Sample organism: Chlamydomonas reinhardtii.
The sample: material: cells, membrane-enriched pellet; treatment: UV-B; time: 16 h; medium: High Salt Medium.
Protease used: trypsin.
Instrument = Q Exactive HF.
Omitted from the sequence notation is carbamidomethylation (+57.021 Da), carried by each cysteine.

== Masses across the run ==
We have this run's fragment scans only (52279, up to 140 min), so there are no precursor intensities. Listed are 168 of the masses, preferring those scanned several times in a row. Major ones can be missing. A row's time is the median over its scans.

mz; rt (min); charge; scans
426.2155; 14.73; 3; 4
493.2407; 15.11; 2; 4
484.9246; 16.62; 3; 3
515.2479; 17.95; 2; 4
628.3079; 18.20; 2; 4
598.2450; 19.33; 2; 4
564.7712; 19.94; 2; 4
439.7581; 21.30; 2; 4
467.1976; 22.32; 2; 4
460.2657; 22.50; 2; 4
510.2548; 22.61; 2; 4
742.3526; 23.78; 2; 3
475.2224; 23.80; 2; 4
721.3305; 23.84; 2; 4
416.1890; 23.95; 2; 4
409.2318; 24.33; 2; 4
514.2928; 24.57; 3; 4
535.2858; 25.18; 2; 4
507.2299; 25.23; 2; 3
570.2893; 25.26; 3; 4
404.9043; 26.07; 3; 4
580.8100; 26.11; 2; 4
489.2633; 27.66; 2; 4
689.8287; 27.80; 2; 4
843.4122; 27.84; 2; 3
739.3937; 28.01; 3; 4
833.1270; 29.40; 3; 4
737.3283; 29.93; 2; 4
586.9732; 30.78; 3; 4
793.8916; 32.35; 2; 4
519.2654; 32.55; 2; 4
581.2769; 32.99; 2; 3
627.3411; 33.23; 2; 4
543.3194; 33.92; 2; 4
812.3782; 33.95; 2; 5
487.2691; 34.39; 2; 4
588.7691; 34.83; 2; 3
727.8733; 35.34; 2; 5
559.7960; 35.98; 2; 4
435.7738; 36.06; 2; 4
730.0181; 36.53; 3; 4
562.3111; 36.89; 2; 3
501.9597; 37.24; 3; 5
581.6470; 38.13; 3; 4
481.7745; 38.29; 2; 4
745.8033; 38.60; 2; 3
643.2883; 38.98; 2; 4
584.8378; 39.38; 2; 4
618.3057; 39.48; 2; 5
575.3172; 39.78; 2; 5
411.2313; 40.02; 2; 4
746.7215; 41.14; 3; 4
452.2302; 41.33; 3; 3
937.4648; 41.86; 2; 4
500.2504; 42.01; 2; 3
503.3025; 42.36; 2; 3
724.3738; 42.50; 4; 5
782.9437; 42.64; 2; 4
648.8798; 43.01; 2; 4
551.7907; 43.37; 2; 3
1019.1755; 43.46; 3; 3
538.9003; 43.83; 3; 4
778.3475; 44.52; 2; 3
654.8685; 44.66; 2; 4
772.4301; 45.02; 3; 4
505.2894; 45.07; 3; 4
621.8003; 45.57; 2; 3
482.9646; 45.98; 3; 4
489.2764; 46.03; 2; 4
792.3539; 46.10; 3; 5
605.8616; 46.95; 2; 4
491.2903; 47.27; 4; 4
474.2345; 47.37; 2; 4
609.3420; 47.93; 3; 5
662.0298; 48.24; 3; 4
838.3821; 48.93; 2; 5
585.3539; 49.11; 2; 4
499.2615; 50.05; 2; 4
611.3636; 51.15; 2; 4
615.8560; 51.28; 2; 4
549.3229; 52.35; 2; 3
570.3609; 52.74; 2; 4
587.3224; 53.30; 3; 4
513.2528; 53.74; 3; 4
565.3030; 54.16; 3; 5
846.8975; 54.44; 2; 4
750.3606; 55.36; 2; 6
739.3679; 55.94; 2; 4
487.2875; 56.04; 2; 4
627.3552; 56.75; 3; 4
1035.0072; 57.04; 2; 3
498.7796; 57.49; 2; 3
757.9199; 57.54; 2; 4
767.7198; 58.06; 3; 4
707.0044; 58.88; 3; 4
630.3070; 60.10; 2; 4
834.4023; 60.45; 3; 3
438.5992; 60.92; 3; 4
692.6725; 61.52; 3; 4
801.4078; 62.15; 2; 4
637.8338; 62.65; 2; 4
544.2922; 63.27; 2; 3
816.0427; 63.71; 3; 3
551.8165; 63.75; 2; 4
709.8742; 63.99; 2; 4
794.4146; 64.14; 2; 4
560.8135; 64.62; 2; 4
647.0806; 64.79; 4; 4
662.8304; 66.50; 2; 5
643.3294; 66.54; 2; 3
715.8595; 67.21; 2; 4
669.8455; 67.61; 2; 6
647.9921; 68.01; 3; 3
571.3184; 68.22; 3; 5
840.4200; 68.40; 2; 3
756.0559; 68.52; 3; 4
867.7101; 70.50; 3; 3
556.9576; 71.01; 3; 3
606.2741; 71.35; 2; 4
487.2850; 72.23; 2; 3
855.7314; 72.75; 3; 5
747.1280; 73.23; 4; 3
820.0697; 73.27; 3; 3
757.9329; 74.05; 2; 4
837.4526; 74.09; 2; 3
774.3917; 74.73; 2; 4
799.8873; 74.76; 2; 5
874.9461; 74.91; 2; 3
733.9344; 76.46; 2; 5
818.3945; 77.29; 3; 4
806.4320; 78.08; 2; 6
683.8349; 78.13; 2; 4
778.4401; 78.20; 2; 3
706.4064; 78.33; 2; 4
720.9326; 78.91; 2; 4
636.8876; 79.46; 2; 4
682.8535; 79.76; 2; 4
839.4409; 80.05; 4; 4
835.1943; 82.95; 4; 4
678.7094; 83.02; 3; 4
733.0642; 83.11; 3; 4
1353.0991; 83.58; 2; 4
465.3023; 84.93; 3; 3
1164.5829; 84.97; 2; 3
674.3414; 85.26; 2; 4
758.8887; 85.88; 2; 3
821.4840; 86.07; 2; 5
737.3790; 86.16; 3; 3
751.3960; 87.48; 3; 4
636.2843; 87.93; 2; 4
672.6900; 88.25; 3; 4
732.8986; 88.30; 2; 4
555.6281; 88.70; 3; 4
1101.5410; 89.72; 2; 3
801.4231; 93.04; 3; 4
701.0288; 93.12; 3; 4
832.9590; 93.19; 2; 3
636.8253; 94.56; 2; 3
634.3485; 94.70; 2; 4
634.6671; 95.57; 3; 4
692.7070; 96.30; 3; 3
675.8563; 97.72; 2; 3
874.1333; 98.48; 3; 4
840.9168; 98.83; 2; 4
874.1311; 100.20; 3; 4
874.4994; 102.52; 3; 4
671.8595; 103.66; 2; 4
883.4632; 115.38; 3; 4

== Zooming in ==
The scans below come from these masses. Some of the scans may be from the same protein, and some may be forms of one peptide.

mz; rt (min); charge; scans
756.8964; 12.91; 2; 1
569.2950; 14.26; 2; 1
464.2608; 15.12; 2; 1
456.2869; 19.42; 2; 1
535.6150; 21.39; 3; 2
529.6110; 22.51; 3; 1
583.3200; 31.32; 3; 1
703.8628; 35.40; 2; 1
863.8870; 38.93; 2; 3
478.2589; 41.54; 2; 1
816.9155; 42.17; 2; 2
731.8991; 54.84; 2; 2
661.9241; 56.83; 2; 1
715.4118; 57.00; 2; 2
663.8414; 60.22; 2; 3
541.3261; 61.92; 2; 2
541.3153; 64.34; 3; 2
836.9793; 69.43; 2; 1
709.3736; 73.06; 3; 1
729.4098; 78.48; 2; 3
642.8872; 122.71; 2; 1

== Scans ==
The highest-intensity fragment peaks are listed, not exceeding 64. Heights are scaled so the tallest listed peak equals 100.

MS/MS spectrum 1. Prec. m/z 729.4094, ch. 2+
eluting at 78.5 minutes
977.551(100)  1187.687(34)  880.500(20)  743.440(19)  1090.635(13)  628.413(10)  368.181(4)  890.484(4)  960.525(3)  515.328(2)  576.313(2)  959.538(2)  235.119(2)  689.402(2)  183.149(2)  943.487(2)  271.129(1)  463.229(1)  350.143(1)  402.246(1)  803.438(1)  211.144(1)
Leading candidate: [Formyl]-EIPLPHDLLLNR, 0.85
Protein: Photosystem I P700 chlorophyll a apoprotein A1 (psaA, P12154)
Peak assignments: [(402.246, "y3"), (515.328, "y4"), (628.413, "y5"), (743.440, "y6"), (880.500, "y7"), (977.551, "y8"), (1090.635, "y9"), (1187.687, "y10"), (271.129, "b2"), (368.181, "b3"), (943.487, "b8"), (959.538, "y8-H2O"), (960.525, "y8-NH3"), (183.149, "int(IP-CO)"), (211.144, "int(IP)"), (235.119, "int(PH)"), (350.143, "int(PHD)"), (463.229, "int(LPHD)"), (576.313, "int(PHDLL)"), (689.402, "int(PHDLLL)")]

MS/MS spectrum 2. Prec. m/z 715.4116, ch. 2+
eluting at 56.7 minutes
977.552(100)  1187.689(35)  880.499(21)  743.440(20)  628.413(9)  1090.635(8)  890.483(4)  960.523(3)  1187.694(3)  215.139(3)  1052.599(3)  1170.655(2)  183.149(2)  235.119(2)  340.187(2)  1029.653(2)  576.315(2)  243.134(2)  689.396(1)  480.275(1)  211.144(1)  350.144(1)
Compared with scan 1, the neutral mass is about 28.00 Da lighter. Recurring here: that scan's y5, y6, y7, y8, y9 and y10. Moved by the same mass: scan 1's b2 to 243.134, b3 to 340.187.
Leading candidate: EIPLPHDLLLNR, 0.99
Protein: Photosystem I P700 chlorophyll a apoprotein A1 (psaA, P12154)
Peak assignments: [(628.413, "y5"), (743.440, "y6"), (880.499, "y7"), (977.552, "y8"), (1090.635, "y9"), (1187.689, "y10"), (243.134, "b2"), (340.187, "b3"), (960.523, "y8-NH3"), (480.275, "y8-H2O^2"), (1170.655, "y10-NH3"), (215.139, "a2"), (183.149, "int(IP-CO)"), (211.144, "int(IP)"), (235.119, "int(PH)"), (350.144, "int(PHD)"), (576.315, "int(PHDLL)"), (689.396, "int(PHDLLL)")]

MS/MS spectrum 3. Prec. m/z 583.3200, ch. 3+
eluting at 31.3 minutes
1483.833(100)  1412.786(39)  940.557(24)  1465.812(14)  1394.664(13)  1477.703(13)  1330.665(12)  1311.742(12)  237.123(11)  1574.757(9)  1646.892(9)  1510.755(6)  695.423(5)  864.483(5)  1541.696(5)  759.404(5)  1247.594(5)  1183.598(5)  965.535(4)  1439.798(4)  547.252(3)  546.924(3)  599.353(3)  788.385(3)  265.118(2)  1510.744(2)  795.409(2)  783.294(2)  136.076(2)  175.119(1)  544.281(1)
Leading candidate: TYATNTRPLQLLNSR, 0.99
Protein: Carbonic anhydrase (CAH3, Q39588)
Peak assignments: [(175.119, "y1"), (940.557, "y8"), (599.353, "y10^2"), (1311.742, "y11"), (1412.786, "y12"), (1483.833, "y13"), (1646.892, "y14"), (265.118, "b2"), (1465.812, "y13-H2O"), (237.123, "a2"), (136.076, "imm(Y)")]

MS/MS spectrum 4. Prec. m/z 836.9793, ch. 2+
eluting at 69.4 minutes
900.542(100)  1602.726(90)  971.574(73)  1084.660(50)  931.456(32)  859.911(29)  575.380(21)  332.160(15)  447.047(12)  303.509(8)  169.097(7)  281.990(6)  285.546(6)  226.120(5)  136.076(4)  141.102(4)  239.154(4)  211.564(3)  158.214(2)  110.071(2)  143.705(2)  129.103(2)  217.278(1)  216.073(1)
Leading candidate: VGTPAYLAPEVILTTK, 0.90
Protein: Sulfur stress regulator (Sac3, Q9ZSM9)
Peak assignments: [(575.380, "y5"), (900.542, "y8"), (971.574, "y9"), (1084.660, "y10"), (129.103, "a2"), (141.102, "int(PA-CO)"), (169.097, "int(PA)"), (332.160, "int(PAY)"), (136.076, "imm(Y)")]

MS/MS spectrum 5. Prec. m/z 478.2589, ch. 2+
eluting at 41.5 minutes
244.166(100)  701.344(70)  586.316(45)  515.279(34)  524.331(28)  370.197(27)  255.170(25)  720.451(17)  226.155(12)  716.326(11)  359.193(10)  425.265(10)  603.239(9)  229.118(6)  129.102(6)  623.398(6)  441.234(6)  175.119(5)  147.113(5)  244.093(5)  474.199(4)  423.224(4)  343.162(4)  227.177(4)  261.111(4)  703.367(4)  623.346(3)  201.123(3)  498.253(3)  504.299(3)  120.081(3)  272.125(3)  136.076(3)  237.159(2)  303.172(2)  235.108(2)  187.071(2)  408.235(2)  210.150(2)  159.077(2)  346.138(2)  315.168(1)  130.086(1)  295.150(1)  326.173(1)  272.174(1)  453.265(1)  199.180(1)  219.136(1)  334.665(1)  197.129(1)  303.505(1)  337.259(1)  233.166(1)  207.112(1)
Leading candidate: [Formyl]-LLDAGVDPK, 0.85
Protein: Photosystem I P700 chlorophyll a apoprotein A1 (psaA, P12154)
Peak assignments: [(147.113, "y1"), (244.166, "y2"), (359.193, "y3"), (515.279, "y5"), (586.316, "y6"), (701.344, "y7"), (255.170, "b2"), (370.197, "b3"), (441.234, "b4"), (498.253, "b5"), (129.102, "y1-H2O"), (130.086, "y1-NH3"), (226.155, "y2-H2O"), (237.159, "b2-H2O"), (423.224, "b4-H2O"), (227.177, "a2"), (159.077, "int(DA-CO)"), (187.071, "int(DA)"), (201.123, "int(LD-CO)"), (229.118, "int(LD)"), (244.093, "int(DAG)"), (272.125, "int(GVD)"), (343.162, "int(DAGV)")]

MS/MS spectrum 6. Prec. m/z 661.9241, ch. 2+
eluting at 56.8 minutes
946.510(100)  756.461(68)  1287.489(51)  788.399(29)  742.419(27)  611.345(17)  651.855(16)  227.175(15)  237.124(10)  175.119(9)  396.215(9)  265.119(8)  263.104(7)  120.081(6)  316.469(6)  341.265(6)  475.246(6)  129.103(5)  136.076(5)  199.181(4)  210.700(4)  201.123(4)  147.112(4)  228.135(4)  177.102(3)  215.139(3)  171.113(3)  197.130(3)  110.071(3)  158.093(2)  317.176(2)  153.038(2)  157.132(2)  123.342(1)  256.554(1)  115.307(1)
Leading candidate: ILILNPAGTAIVK, 0.90
Protein: Bardet-biedl syndrome 1 protein (BBS1, A0ABF7PHF7)
Peak assignments: [(147.112, "y1"), (756.461, "y8"), (227.175, "b2"), (129.103, "y1-H2O"), (199.181, "a2")]

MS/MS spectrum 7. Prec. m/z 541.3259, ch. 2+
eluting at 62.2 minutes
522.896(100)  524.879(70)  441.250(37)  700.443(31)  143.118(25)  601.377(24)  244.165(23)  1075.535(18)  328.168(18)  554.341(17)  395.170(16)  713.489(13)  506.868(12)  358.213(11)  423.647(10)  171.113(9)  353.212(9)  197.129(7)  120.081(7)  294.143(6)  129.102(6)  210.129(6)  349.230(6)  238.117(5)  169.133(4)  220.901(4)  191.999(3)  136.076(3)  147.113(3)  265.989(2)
Leading candidate: GINPVMLLPK, 0.99
Protein: Carbonic anhydrase (CAH3, Q39588)
Peak assignments: [(147.113, "y1"), (244.165, "y2"), (601.377, "y5"), (700.443, "y6"), (171.113, "b2"), (129.102, "y1-H2O"), (143.118, "a2"), (328.168, "int(PVM)"), (358.213, "int(MLL)"), (441.250, "int(PVML)"), (554.341, "int(PVMLL)")]

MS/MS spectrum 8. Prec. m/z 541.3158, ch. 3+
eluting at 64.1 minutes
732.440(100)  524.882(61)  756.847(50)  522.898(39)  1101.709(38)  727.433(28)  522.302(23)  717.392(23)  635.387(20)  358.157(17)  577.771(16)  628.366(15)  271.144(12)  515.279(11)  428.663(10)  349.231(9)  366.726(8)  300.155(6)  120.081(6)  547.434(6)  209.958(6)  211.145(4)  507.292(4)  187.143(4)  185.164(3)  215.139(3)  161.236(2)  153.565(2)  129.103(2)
Leading candidate: KSAEVLVYPIFTVR, 0.90
Protein: Cytochrome b559 subunit beta (psbF, Q08363)
Peak assignments: [(522.302, "y4"), (635.387, "y5"), (732.440, "y6"), (366.726, "y6^2"), (515.279, "b5"), (628.366, "b6"), (727.433, "b7"), (211.145, "int(PI)"), (300.155, "int(AEV)"), (120.081, "imm(F)")]

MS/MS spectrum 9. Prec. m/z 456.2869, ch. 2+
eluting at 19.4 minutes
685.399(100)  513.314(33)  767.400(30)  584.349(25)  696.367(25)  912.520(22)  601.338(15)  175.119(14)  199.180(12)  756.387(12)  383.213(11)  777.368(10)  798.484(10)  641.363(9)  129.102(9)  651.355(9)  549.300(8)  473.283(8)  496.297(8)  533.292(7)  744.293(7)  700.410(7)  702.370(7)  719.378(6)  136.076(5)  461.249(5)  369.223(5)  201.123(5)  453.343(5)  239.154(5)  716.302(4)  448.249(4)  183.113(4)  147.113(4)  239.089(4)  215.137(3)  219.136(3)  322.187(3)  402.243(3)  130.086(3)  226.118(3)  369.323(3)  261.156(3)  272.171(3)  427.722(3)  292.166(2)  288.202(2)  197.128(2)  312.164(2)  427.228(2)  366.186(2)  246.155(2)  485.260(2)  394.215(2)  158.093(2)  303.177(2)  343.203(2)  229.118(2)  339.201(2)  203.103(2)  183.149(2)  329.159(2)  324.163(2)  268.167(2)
Leading candidate: LLTAGPIAR, 0.99
Protein: CAAX prenyl protease 2/Lysostaphin resistance protein A-like domain-containing protein (CHLRE_06g310050v5, A0A2K3DRL1)
Peak assignments: [(175.119, "y1"), (246.155, "y2"), (513.314, "y5"), (584.349, "y6"), (685.399, "y7"), (343.203, "y7^2"), (798.484, "y8"), (158.093, "y1-NH3"), (199.180, "a2"), (226.118, "int(AGP)"), (268.167, "int(GPI)"), (339.201, "int(AGPI)")]

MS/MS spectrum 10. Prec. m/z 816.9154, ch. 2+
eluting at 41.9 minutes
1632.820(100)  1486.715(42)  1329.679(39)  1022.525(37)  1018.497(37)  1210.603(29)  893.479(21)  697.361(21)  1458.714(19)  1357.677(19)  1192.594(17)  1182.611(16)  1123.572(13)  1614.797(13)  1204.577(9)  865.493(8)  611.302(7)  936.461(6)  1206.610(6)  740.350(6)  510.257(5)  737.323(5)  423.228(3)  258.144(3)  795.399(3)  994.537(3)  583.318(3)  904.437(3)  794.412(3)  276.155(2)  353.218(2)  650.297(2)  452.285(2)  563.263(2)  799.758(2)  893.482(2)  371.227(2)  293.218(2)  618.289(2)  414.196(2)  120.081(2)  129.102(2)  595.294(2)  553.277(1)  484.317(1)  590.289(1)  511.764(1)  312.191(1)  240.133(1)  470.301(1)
Leading candidate: [Formyl]-IAVDRNPVETSFEK, 0.85
Protein: Photosystem I P700 chlorophyll a apoprotein A1 (psaA, P12154)
Peak assignments: [(276.155, "y2"), (510.257, "y4"), (611.302, "y5"), (740.350, "y6"), (936.461, "y8"), (1206.610, "y10"), (312.191, "b3"), (583.318, "b5"), (697.361, "b6"), (794.412, "b7"), (893.482, "b8"), (1022.525, "b9"), (511.764, "b9^2"), (1123.572, "b10"), (1210.603, "b11"), (1357.677, "b12"), (1486.715, "b13"), (129.102, "y1-H2O"), (258.144, "y2-H2O"), (595.294, "y10-NH3^2"), (1192.594, "b11-H2O"), (865.493, "a8"), (1182.611, "a11"), (1329.679, "a12"), (1458.714, "a13"), (1632.820, "precursor"), (120.081, "imm(F)")]

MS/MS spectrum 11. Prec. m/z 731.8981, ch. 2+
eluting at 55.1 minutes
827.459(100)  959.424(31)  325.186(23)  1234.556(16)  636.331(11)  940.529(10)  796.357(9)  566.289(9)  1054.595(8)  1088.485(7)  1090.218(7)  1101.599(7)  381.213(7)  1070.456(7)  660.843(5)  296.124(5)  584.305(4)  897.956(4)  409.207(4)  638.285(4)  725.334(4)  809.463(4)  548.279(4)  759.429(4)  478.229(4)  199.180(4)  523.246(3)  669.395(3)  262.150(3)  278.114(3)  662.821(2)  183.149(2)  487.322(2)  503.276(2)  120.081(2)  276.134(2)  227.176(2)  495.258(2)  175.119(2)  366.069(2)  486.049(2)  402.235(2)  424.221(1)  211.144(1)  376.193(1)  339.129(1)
Leading candidate: [Gln->pyro-Glu]-QSPINIPLNTSAPK, 0.90
Protein: Carbonic anhydrase (CAH3, Q39588)
Peak assignments: [(402.235, "y4"), (503.276, "y5"), (827.459, "y8"), (940.529, "y9"), (1054.595, "y10"), (296.124, "b3"), (409.207, "b4"), (523.246, "b5"), (636.331, "b6"), (809.463, "y8-H2O"), (278.114, "b3-H2O"), (381.213, "a4"), (495.258, "a5"), (183.149, "int(PI-CO)"), (211.144, "int(PI)"), (325.186, "int(PIN)"), (584.305, "int(PLNTSA)")]

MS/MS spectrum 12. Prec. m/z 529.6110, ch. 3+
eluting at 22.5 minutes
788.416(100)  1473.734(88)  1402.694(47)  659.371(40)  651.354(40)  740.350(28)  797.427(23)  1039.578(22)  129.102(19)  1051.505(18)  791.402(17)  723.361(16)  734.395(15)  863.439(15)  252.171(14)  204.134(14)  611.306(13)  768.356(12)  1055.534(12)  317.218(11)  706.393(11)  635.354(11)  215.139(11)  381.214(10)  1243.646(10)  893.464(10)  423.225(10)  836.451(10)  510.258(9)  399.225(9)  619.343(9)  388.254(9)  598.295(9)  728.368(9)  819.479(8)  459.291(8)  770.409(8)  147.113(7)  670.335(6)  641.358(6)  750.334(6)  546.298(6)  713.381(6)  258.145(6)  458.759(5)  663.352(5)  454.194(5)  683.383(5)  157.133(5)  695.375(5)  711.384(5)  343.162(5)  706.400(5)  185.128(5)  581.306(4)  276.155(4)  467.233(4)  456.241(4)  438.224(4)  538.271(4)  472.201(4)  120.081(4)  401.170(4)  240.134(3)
Compared with scan 10, this peptide measures about 46.01 Da lighter. Shared peaks include scan 10's y2, y4, y5 and y6. Moved by the same mass: that scan's b6 to 651.354.
Leading candidate: IAVD[Dehydrated]RNPVETSFEK, 0.85
Protein: Photosystem I P700 chlorophyll a apoprotein A1 (psaA, P12154)
Peak assignments: [(147.113, "y1"), (276.155, "y2"), (423.225, "y3"), (510.258, "y4"), (611.306, "y5"), (740.350, "y6"), (1402.694, "y12"), (1473.734, "y13"), (185.128, "b2"), (381.214, "b4"), (651.354, "b6"), (129.102, "y1-H2O"), (258.145, "y2-H2O"), (728.368, "y13-H2O^2"), (157.133, "a2"), (467.233, "int(VD[Dehydrated]RN)"), (120.081, "imm(F)")]

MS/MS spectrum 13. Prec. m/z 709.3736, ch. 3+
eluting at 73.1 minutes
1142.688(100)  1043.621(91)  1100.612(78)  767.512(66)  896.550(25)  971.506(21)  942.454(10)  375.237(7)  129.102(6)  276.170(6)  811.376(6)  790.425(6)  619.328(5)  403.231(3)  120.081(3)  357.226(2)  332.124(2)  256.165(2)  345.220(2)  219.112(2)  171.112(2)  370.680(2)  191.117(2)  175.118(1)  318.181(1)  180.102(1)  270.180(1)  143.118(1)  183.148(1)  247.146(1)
Leading candidate: VAFQLNDTHPTIAVAELMR, 0.90
Protein: Alpha-1,4 glucan phosphorylase (CHLRE_12g552200v5, A8IYK1)
Peak assignments: [(175.118, "y1"), (619.328, "y5"), (1100.612, "y10"), (171.112, "b2"), (318.181, "b3"), (143.118, "a2"), (120.081, "imm(F)")]
Probable second peptide in the scan: FKVFEPILVIGR, 2+, precursor 709.43. Ions: b2 276.170, b3 375.237, y7 767.512, y8 896.550, y9 1043.621, y10 1142.688

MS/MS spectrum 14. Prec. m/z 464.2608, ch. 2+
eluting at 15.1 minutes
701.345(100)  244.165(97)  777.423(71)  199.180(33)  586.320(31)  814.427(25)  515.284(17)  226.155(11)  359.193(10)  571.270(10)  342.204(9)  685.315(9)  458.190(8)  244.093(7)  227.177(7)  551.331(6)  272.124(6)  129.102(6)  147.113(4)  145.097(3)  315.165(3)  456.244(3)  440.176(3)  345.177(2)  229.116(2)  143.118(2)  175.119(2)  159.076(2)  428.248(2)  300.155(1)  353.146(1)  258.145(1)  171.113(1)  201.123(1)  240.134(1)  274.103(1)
Against scan 5, the neutral mass is about 28.00 Da lighter. The peaks in common include that scan's y1, y2, y3, y5, y6 and y7. Shifted by that mass: that scan's b2 to 227.177, b3 to 342.204.
Leading candidate: LLDAGVDPK, 0.99
Protein: Photosystem I P700 chlorophyll a apoprotein A1 (psaA, P12154)
Peak assignments: [(147.113, "y1"), (244.165, "y2"), (359.193, "y3"), (515.284, "y5"), (258.145, "y5^2"), (586.320, "y6"), (701.345, "y7"), (814.427, "y8"), (227.177, "b2"), (342.204, "b3"), (129.102, "y1-H2O"), (226.155, "y2-H2O"), (199.180, "a2"), (201.123, "int(LD-CO)"), (229.116, "int(LD)"), (244.093, "int(DAG)"), (272.124, "int(GVD)"), (300.155, "int(LDA)")]

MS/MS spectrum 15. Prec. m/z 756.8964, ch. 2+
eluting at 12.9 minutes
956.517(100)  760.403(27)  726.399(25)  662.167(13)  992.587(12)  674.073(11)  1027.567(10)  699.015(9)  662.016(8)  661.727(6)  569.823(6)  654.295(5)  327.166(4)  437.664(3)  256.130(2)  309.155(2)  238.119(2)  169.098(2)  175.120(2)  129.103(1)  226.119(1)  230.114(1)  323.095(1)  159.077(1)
Leading candidate: SAAPASAPVPTTASQR selected as M+1, 0.90
Protein: Myosin motor domain-containing protein (CHLRE_09g416250v5, A0A2K3DG07)
Peak assignments: [(175.120, "y1"), (760.403, "y7"), (956.517, "y9"), (1027.567, "y10"), (159.077, "b2"), (230.114, "b3"), (327.166, "b4"), (309.155, "b4-H2O"), (169.098, "int(AP)"), (238.119, "int(PAS-H2O)"), (256.130, "int(PAS)")]

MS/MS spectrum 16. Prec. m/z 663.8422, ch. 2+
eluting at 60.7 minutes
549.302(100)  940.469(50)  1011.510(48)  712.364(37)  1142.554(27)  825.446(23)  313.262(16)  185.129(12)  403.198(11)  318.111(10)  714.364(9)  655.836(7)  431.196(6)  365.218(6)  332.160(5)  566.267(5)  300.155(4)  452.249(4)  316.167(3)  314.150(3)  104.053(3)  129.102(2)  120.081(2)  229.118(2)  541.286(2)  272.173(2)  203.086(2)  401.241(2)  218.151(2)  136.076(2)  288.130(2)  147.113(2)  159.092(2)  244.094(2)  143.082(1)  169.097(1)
Leading candidate: AIMADLYPSFAK, 0.99
Protein: Photosystem I P700 chlorophyll a apoprotein A1 (psaA, P12154)
Peak assignments: [(147.113, "y1"), (218.151, "y2"), (365.218, "y3"), (452.249, "y4"), (549.302, "y5"), (712.364, "y6"), (825.446, "y7"), (940.469, "y8"), (1011.510, "y9"), (1142.554, "y10"), (185.129, "b2"), (316.167, "b3"), (129.102, "y1-H2O"), (203.086, "int(MA)"), (229.118, "int(DL)"), (300.155, "int(ADL)"), (314.150, "int(PSF-H2O)"), (318.111, "int(MAD)"), (332.160, "int(PSF)"), (403.198, "int(PSFA)"), (431.196, "int(IMAD)"), (104.053, "imm(M)"), (120.081, "imm(F)"), (136.076, "imm(Y)")]

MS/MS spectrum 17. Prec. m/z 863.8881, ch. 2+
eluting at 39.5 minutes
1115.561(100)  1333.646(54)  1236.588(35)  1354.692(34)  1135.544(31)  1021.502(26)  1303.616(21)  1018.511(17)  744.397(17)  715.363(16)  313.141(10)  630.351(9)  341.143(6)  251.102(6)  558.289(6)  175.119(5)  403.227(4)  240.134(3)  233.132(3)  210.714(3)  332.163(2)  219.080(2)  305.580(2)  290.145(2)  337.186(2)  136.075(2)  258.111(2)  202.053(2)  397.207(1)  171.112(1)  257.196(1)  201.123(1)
Leading candidate: DYDPTNNYNNLLDR, 0.99
Protein: Photosystem I P700 chlorophyll a apoprotein A1 (psaA, P12154)
Peak assignments: [(175.119, "y1"), (290.145, "y2"), (403.227, "y3"), (630.351, "y5"), (744.397, "y6"), (1021.502, "y8"), (1135.544, "y9"), (1236.588, "y10"), (1333.646, "y11"), (251.102, "a2"), (136.075, "imm(Y)")]

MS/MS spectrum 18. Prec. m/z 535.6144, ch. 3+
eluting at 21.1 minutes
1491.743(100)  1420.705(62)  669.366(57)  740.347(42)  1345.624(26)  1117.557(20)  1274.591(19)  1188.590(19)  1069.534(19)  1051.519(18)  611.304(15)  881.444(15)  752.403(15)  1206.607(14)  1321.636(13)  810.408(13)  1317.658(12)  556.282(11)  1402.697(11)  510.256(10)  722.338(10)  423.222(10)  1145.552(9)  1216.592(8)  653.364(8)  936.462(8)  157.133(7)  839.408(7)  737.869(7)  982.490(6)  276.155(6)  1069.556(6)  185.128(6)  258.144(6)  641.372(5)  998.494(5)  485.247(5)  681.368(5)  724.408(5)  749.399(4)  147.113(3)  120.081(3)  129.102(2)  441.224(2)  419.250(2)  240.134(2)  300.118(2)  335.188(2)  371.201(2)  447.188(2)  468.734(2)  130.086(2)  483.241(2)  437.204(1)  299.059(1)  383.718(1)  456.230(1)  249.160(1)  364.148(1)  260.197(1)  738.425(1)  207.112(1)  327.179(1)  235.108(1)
Compared with scan 12, the neutral mass is about 18.01 Da heavier. The peaks in common include scan 12's b2, y1, y2, y3, y4, y5 and y6. Moved by the same mass: that scan's b6 to 669.366, y12 to 1420.705, y13 to 1491.743.
Leading candidate: IAVDRNPVETSFEK, 0.99
Protein: Photosystem I P700 chlorophyll a apoprotein A1 (psaA, P12154)
Peak assignments: [(147.113, "y1"), (276.155, "y2"), (423.222, "y3"), (510.256, "y4"), (611.304, "y5"), (740.347, "y6"), (839.408, "y7"), (936.462, "y8"), (468.734, "y8^2"), (1206.607, "y10"), (1321.636, "y11"), (1420.705, "y12"), (1491.743, "y13"), (185.128, "b2"), (669.366, "b6"), (335.188, "b6^2"), (383.718, "b7^2"), (129.102, "y1-H2O"), (130.086, "y1-NH3"), (258.144, "y2-H2O"), (722.338, "y6-H2O"), (1188.590, "y10-H2O"), (1402.697, "y12-H2O"), (737.869, "y13-NH3^2"), (749.399, "b7-NH3"), (157.133, "a2"), (641.372, "a6"), (207.112, "int(SF-CO)"), (235.108, "int(SF)"), (364.148, "int(SFE)"), (371.201, "int(VDR)"), (485.247, "int(VDRN)"), (120.081, "imm(F)")]

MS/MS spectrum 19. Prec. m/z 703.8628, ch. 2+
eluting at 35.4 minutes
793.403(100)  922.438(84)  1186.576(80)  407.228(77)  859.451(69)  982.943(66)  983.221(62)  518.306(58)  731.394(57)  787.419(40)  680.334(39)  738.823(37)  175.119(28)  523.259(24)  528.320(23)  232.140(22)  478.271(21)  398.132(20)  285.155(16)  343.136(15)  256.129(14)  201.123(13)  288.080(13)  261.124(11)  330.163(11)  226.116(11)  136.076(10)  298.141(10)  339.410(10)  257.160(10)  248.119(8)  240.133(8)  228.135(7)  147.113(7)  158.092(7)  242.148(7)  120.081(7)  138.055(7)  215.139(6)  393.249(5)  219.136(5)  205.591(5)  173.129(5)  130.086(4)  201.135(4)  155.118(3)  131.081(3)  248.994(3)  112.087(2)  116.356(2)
Leading candidate: NGLTVEIDSAPYK, 0.99
Protein: Elongation factor P (CHLRE_16g691000v5, A0A2K3CSJ6)
Peak assignments: [(147.113, "y1"), (407.228, "y3"), (478.271, "y4"), (680.334, "y6"), (793.403, "y7"), (922.438, "y8"), (285.155, "b3"), (130.086, "y1-NH3"), (257.160, "a3"), (256.129, "int(SAP)"), (330.163, "int(TVE)"), (136.076, "imm(Y)")]

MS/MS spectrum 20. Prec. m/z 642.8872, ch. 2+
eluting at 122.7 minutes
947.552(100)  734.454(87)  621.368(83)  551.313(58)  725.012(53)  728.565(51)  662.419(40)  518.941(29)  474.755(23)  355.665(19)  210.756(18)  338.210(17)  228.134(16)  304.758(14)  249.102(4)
Leading candidate: [Gln->pyro-Glu]-QLLNVLGIIYR, 0.90
Protein: Alpha-1,4 glucan phosphorylase (CHLRE_12g552200v5, A8IYK1)
Peak assignments: [(621.368, "y5"), (734.454, "y6"), (947.552, "y8"), (338.210, "b3"), (551.313, "b5"), (228.134, "int(LN)")]

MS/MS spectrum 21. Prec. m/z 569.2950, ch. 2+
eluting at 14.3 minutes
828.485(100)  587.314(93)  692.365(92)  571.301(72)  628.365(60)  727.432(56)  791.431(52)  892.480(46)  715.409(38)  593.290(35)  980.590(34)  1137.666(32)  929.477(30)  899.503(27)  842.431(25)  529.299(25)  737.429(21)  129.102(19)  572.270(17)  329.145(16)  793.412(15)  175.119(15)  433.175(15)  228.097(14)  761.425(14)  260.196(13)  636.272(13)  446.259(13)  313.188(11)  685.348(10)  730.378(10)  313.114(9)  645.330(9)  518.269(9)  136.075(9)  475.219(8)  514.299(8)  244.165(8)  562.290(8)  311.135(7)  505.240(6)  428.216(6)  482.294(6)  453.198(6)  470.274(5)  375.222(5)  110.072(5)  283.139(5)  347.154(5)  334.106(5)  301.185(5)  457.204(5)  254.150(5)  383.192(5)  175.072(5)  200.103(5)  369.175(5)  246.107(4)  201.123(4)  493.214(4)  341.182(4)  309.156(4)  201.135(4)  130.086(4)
Leading candidate: SSATVVM[Oxidation]ADIK, 0.99
Protein: FAS1 domain-containing protein (CHLRE_12g492600v5, A8JDR9)
Peak assignments: [(260.196, "y2"), (375.222, "y3"), (446.259, "y4"), (593.290, "y5"), (692.365, "y6"), (791.431, "y7"), (892.480, "y8"), (175.072, "b2"), (246.107, "b3"), (347.154, "b4"), (129.102, "y1-H2O"), (130.086, "y1-NH3"), (529.299, "y5-CH4SO"), (628.365, "y6-CH4SO"), (727.432, "y7-CH4SO"), (828.485, "y8-CH4SO"), (228.097, "b3-H2O"), (329.145, "b4-H2O"), (428.216, "b5-H2O"), (334.106, "int(M[Oxidation]AD)"), (433.175, "int(VM[Oxidation]AD)")]

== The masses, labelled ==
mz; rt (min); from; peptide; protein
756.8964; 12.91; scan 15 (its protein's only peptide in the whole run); SAAPASAPVPTTASQR selected as M+1; Myosin motor domain-containing protein (A0A2K3DG07) (rests on one peptide)
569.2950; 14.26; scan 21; SSATVVM[Oxidation]ADIK; FAS1 domain-containing protein (A8JDR9)
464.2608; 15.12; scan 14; LLDAGVDPK; psaA
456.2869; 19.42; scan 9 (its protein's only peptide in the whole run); LLTAGPIAR; CAAX prenyl protease 2/Lysostaphin resistance protein A-like domain-containing protein (A0A2K3DRL1) (rests on one peptide)
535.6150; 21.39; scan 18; IAVDRNPVETSFEK; psaA
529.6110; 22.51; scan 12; IAVD[Dehydrated]RNPVETSFEK; psaA
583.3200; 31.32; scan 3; TYATNTRPLQLLNSR; CAH3
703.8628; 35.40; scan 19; NGLTVEIDSAPYK; Elongation factor P (A0A2K3CSJ6)
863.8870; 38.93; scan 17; DYDPTNNYNNLLDR; psaA
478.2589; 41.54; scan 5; [Formyl]-LLDAGVDPK; psaA
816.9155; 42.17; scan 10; [Formyl]-IAVDRNPVETSFEK; psaA
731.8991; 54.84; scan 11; [Gln->pyro-Glu]-QSPINIPLNTSAPK; CAH3
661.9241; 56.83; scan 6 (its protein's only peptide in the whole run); ILILNPAGTAIVK; BBS1 (rests on one peptide)
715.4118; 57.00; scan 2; EIPLPHDLLLNR; psaA
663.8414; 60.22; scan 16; AIMADLYPSFAK; psaA
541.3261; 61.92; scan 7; GINPVMLLPK; CAH3
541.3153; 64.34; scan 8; KSAEVLVYPIFTVR; psbF
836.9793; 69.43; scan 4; VGTPAYLAPEVILTTK; Sac3
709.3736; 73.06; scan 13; VAFQLNDTHPTIAVAELMR; Alpha-1,4 glucan phosphorylase (A8IYK1)
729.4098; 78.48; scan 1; [Formyl]-EIPLPHDLLLNR; psaA
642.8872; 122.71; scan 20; [Gln->pyro-Glu]-QLLNVLGIIYR; Alpha-1,4 glucan phosphorylase (A8IYK1)

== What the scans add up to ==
- Scans 1, 2, 5, 10, 12, 14, 16, 17 and 18: 5 peptides of Photosystem I P700 chlorophyll a apoprotein A1 (psaA, P12154). These scans cover residues 15-28, 227-259 and 416-429 of its 751 residues.
- Scans 3, 7 and 11: 3 peptides of Carbonic anhydrase (CAH3, Q39588). These scans cover residues 96-109, 228-237 and 290-304 of its 310 residues.
- Scans 13 and 20: 2 peptides of Alpha-1,4 glucan phosphorylase (CHLRE_12g552200v5, A8IYK1). These scans cover residues 496-514 and 742-752 of its 1010 residues.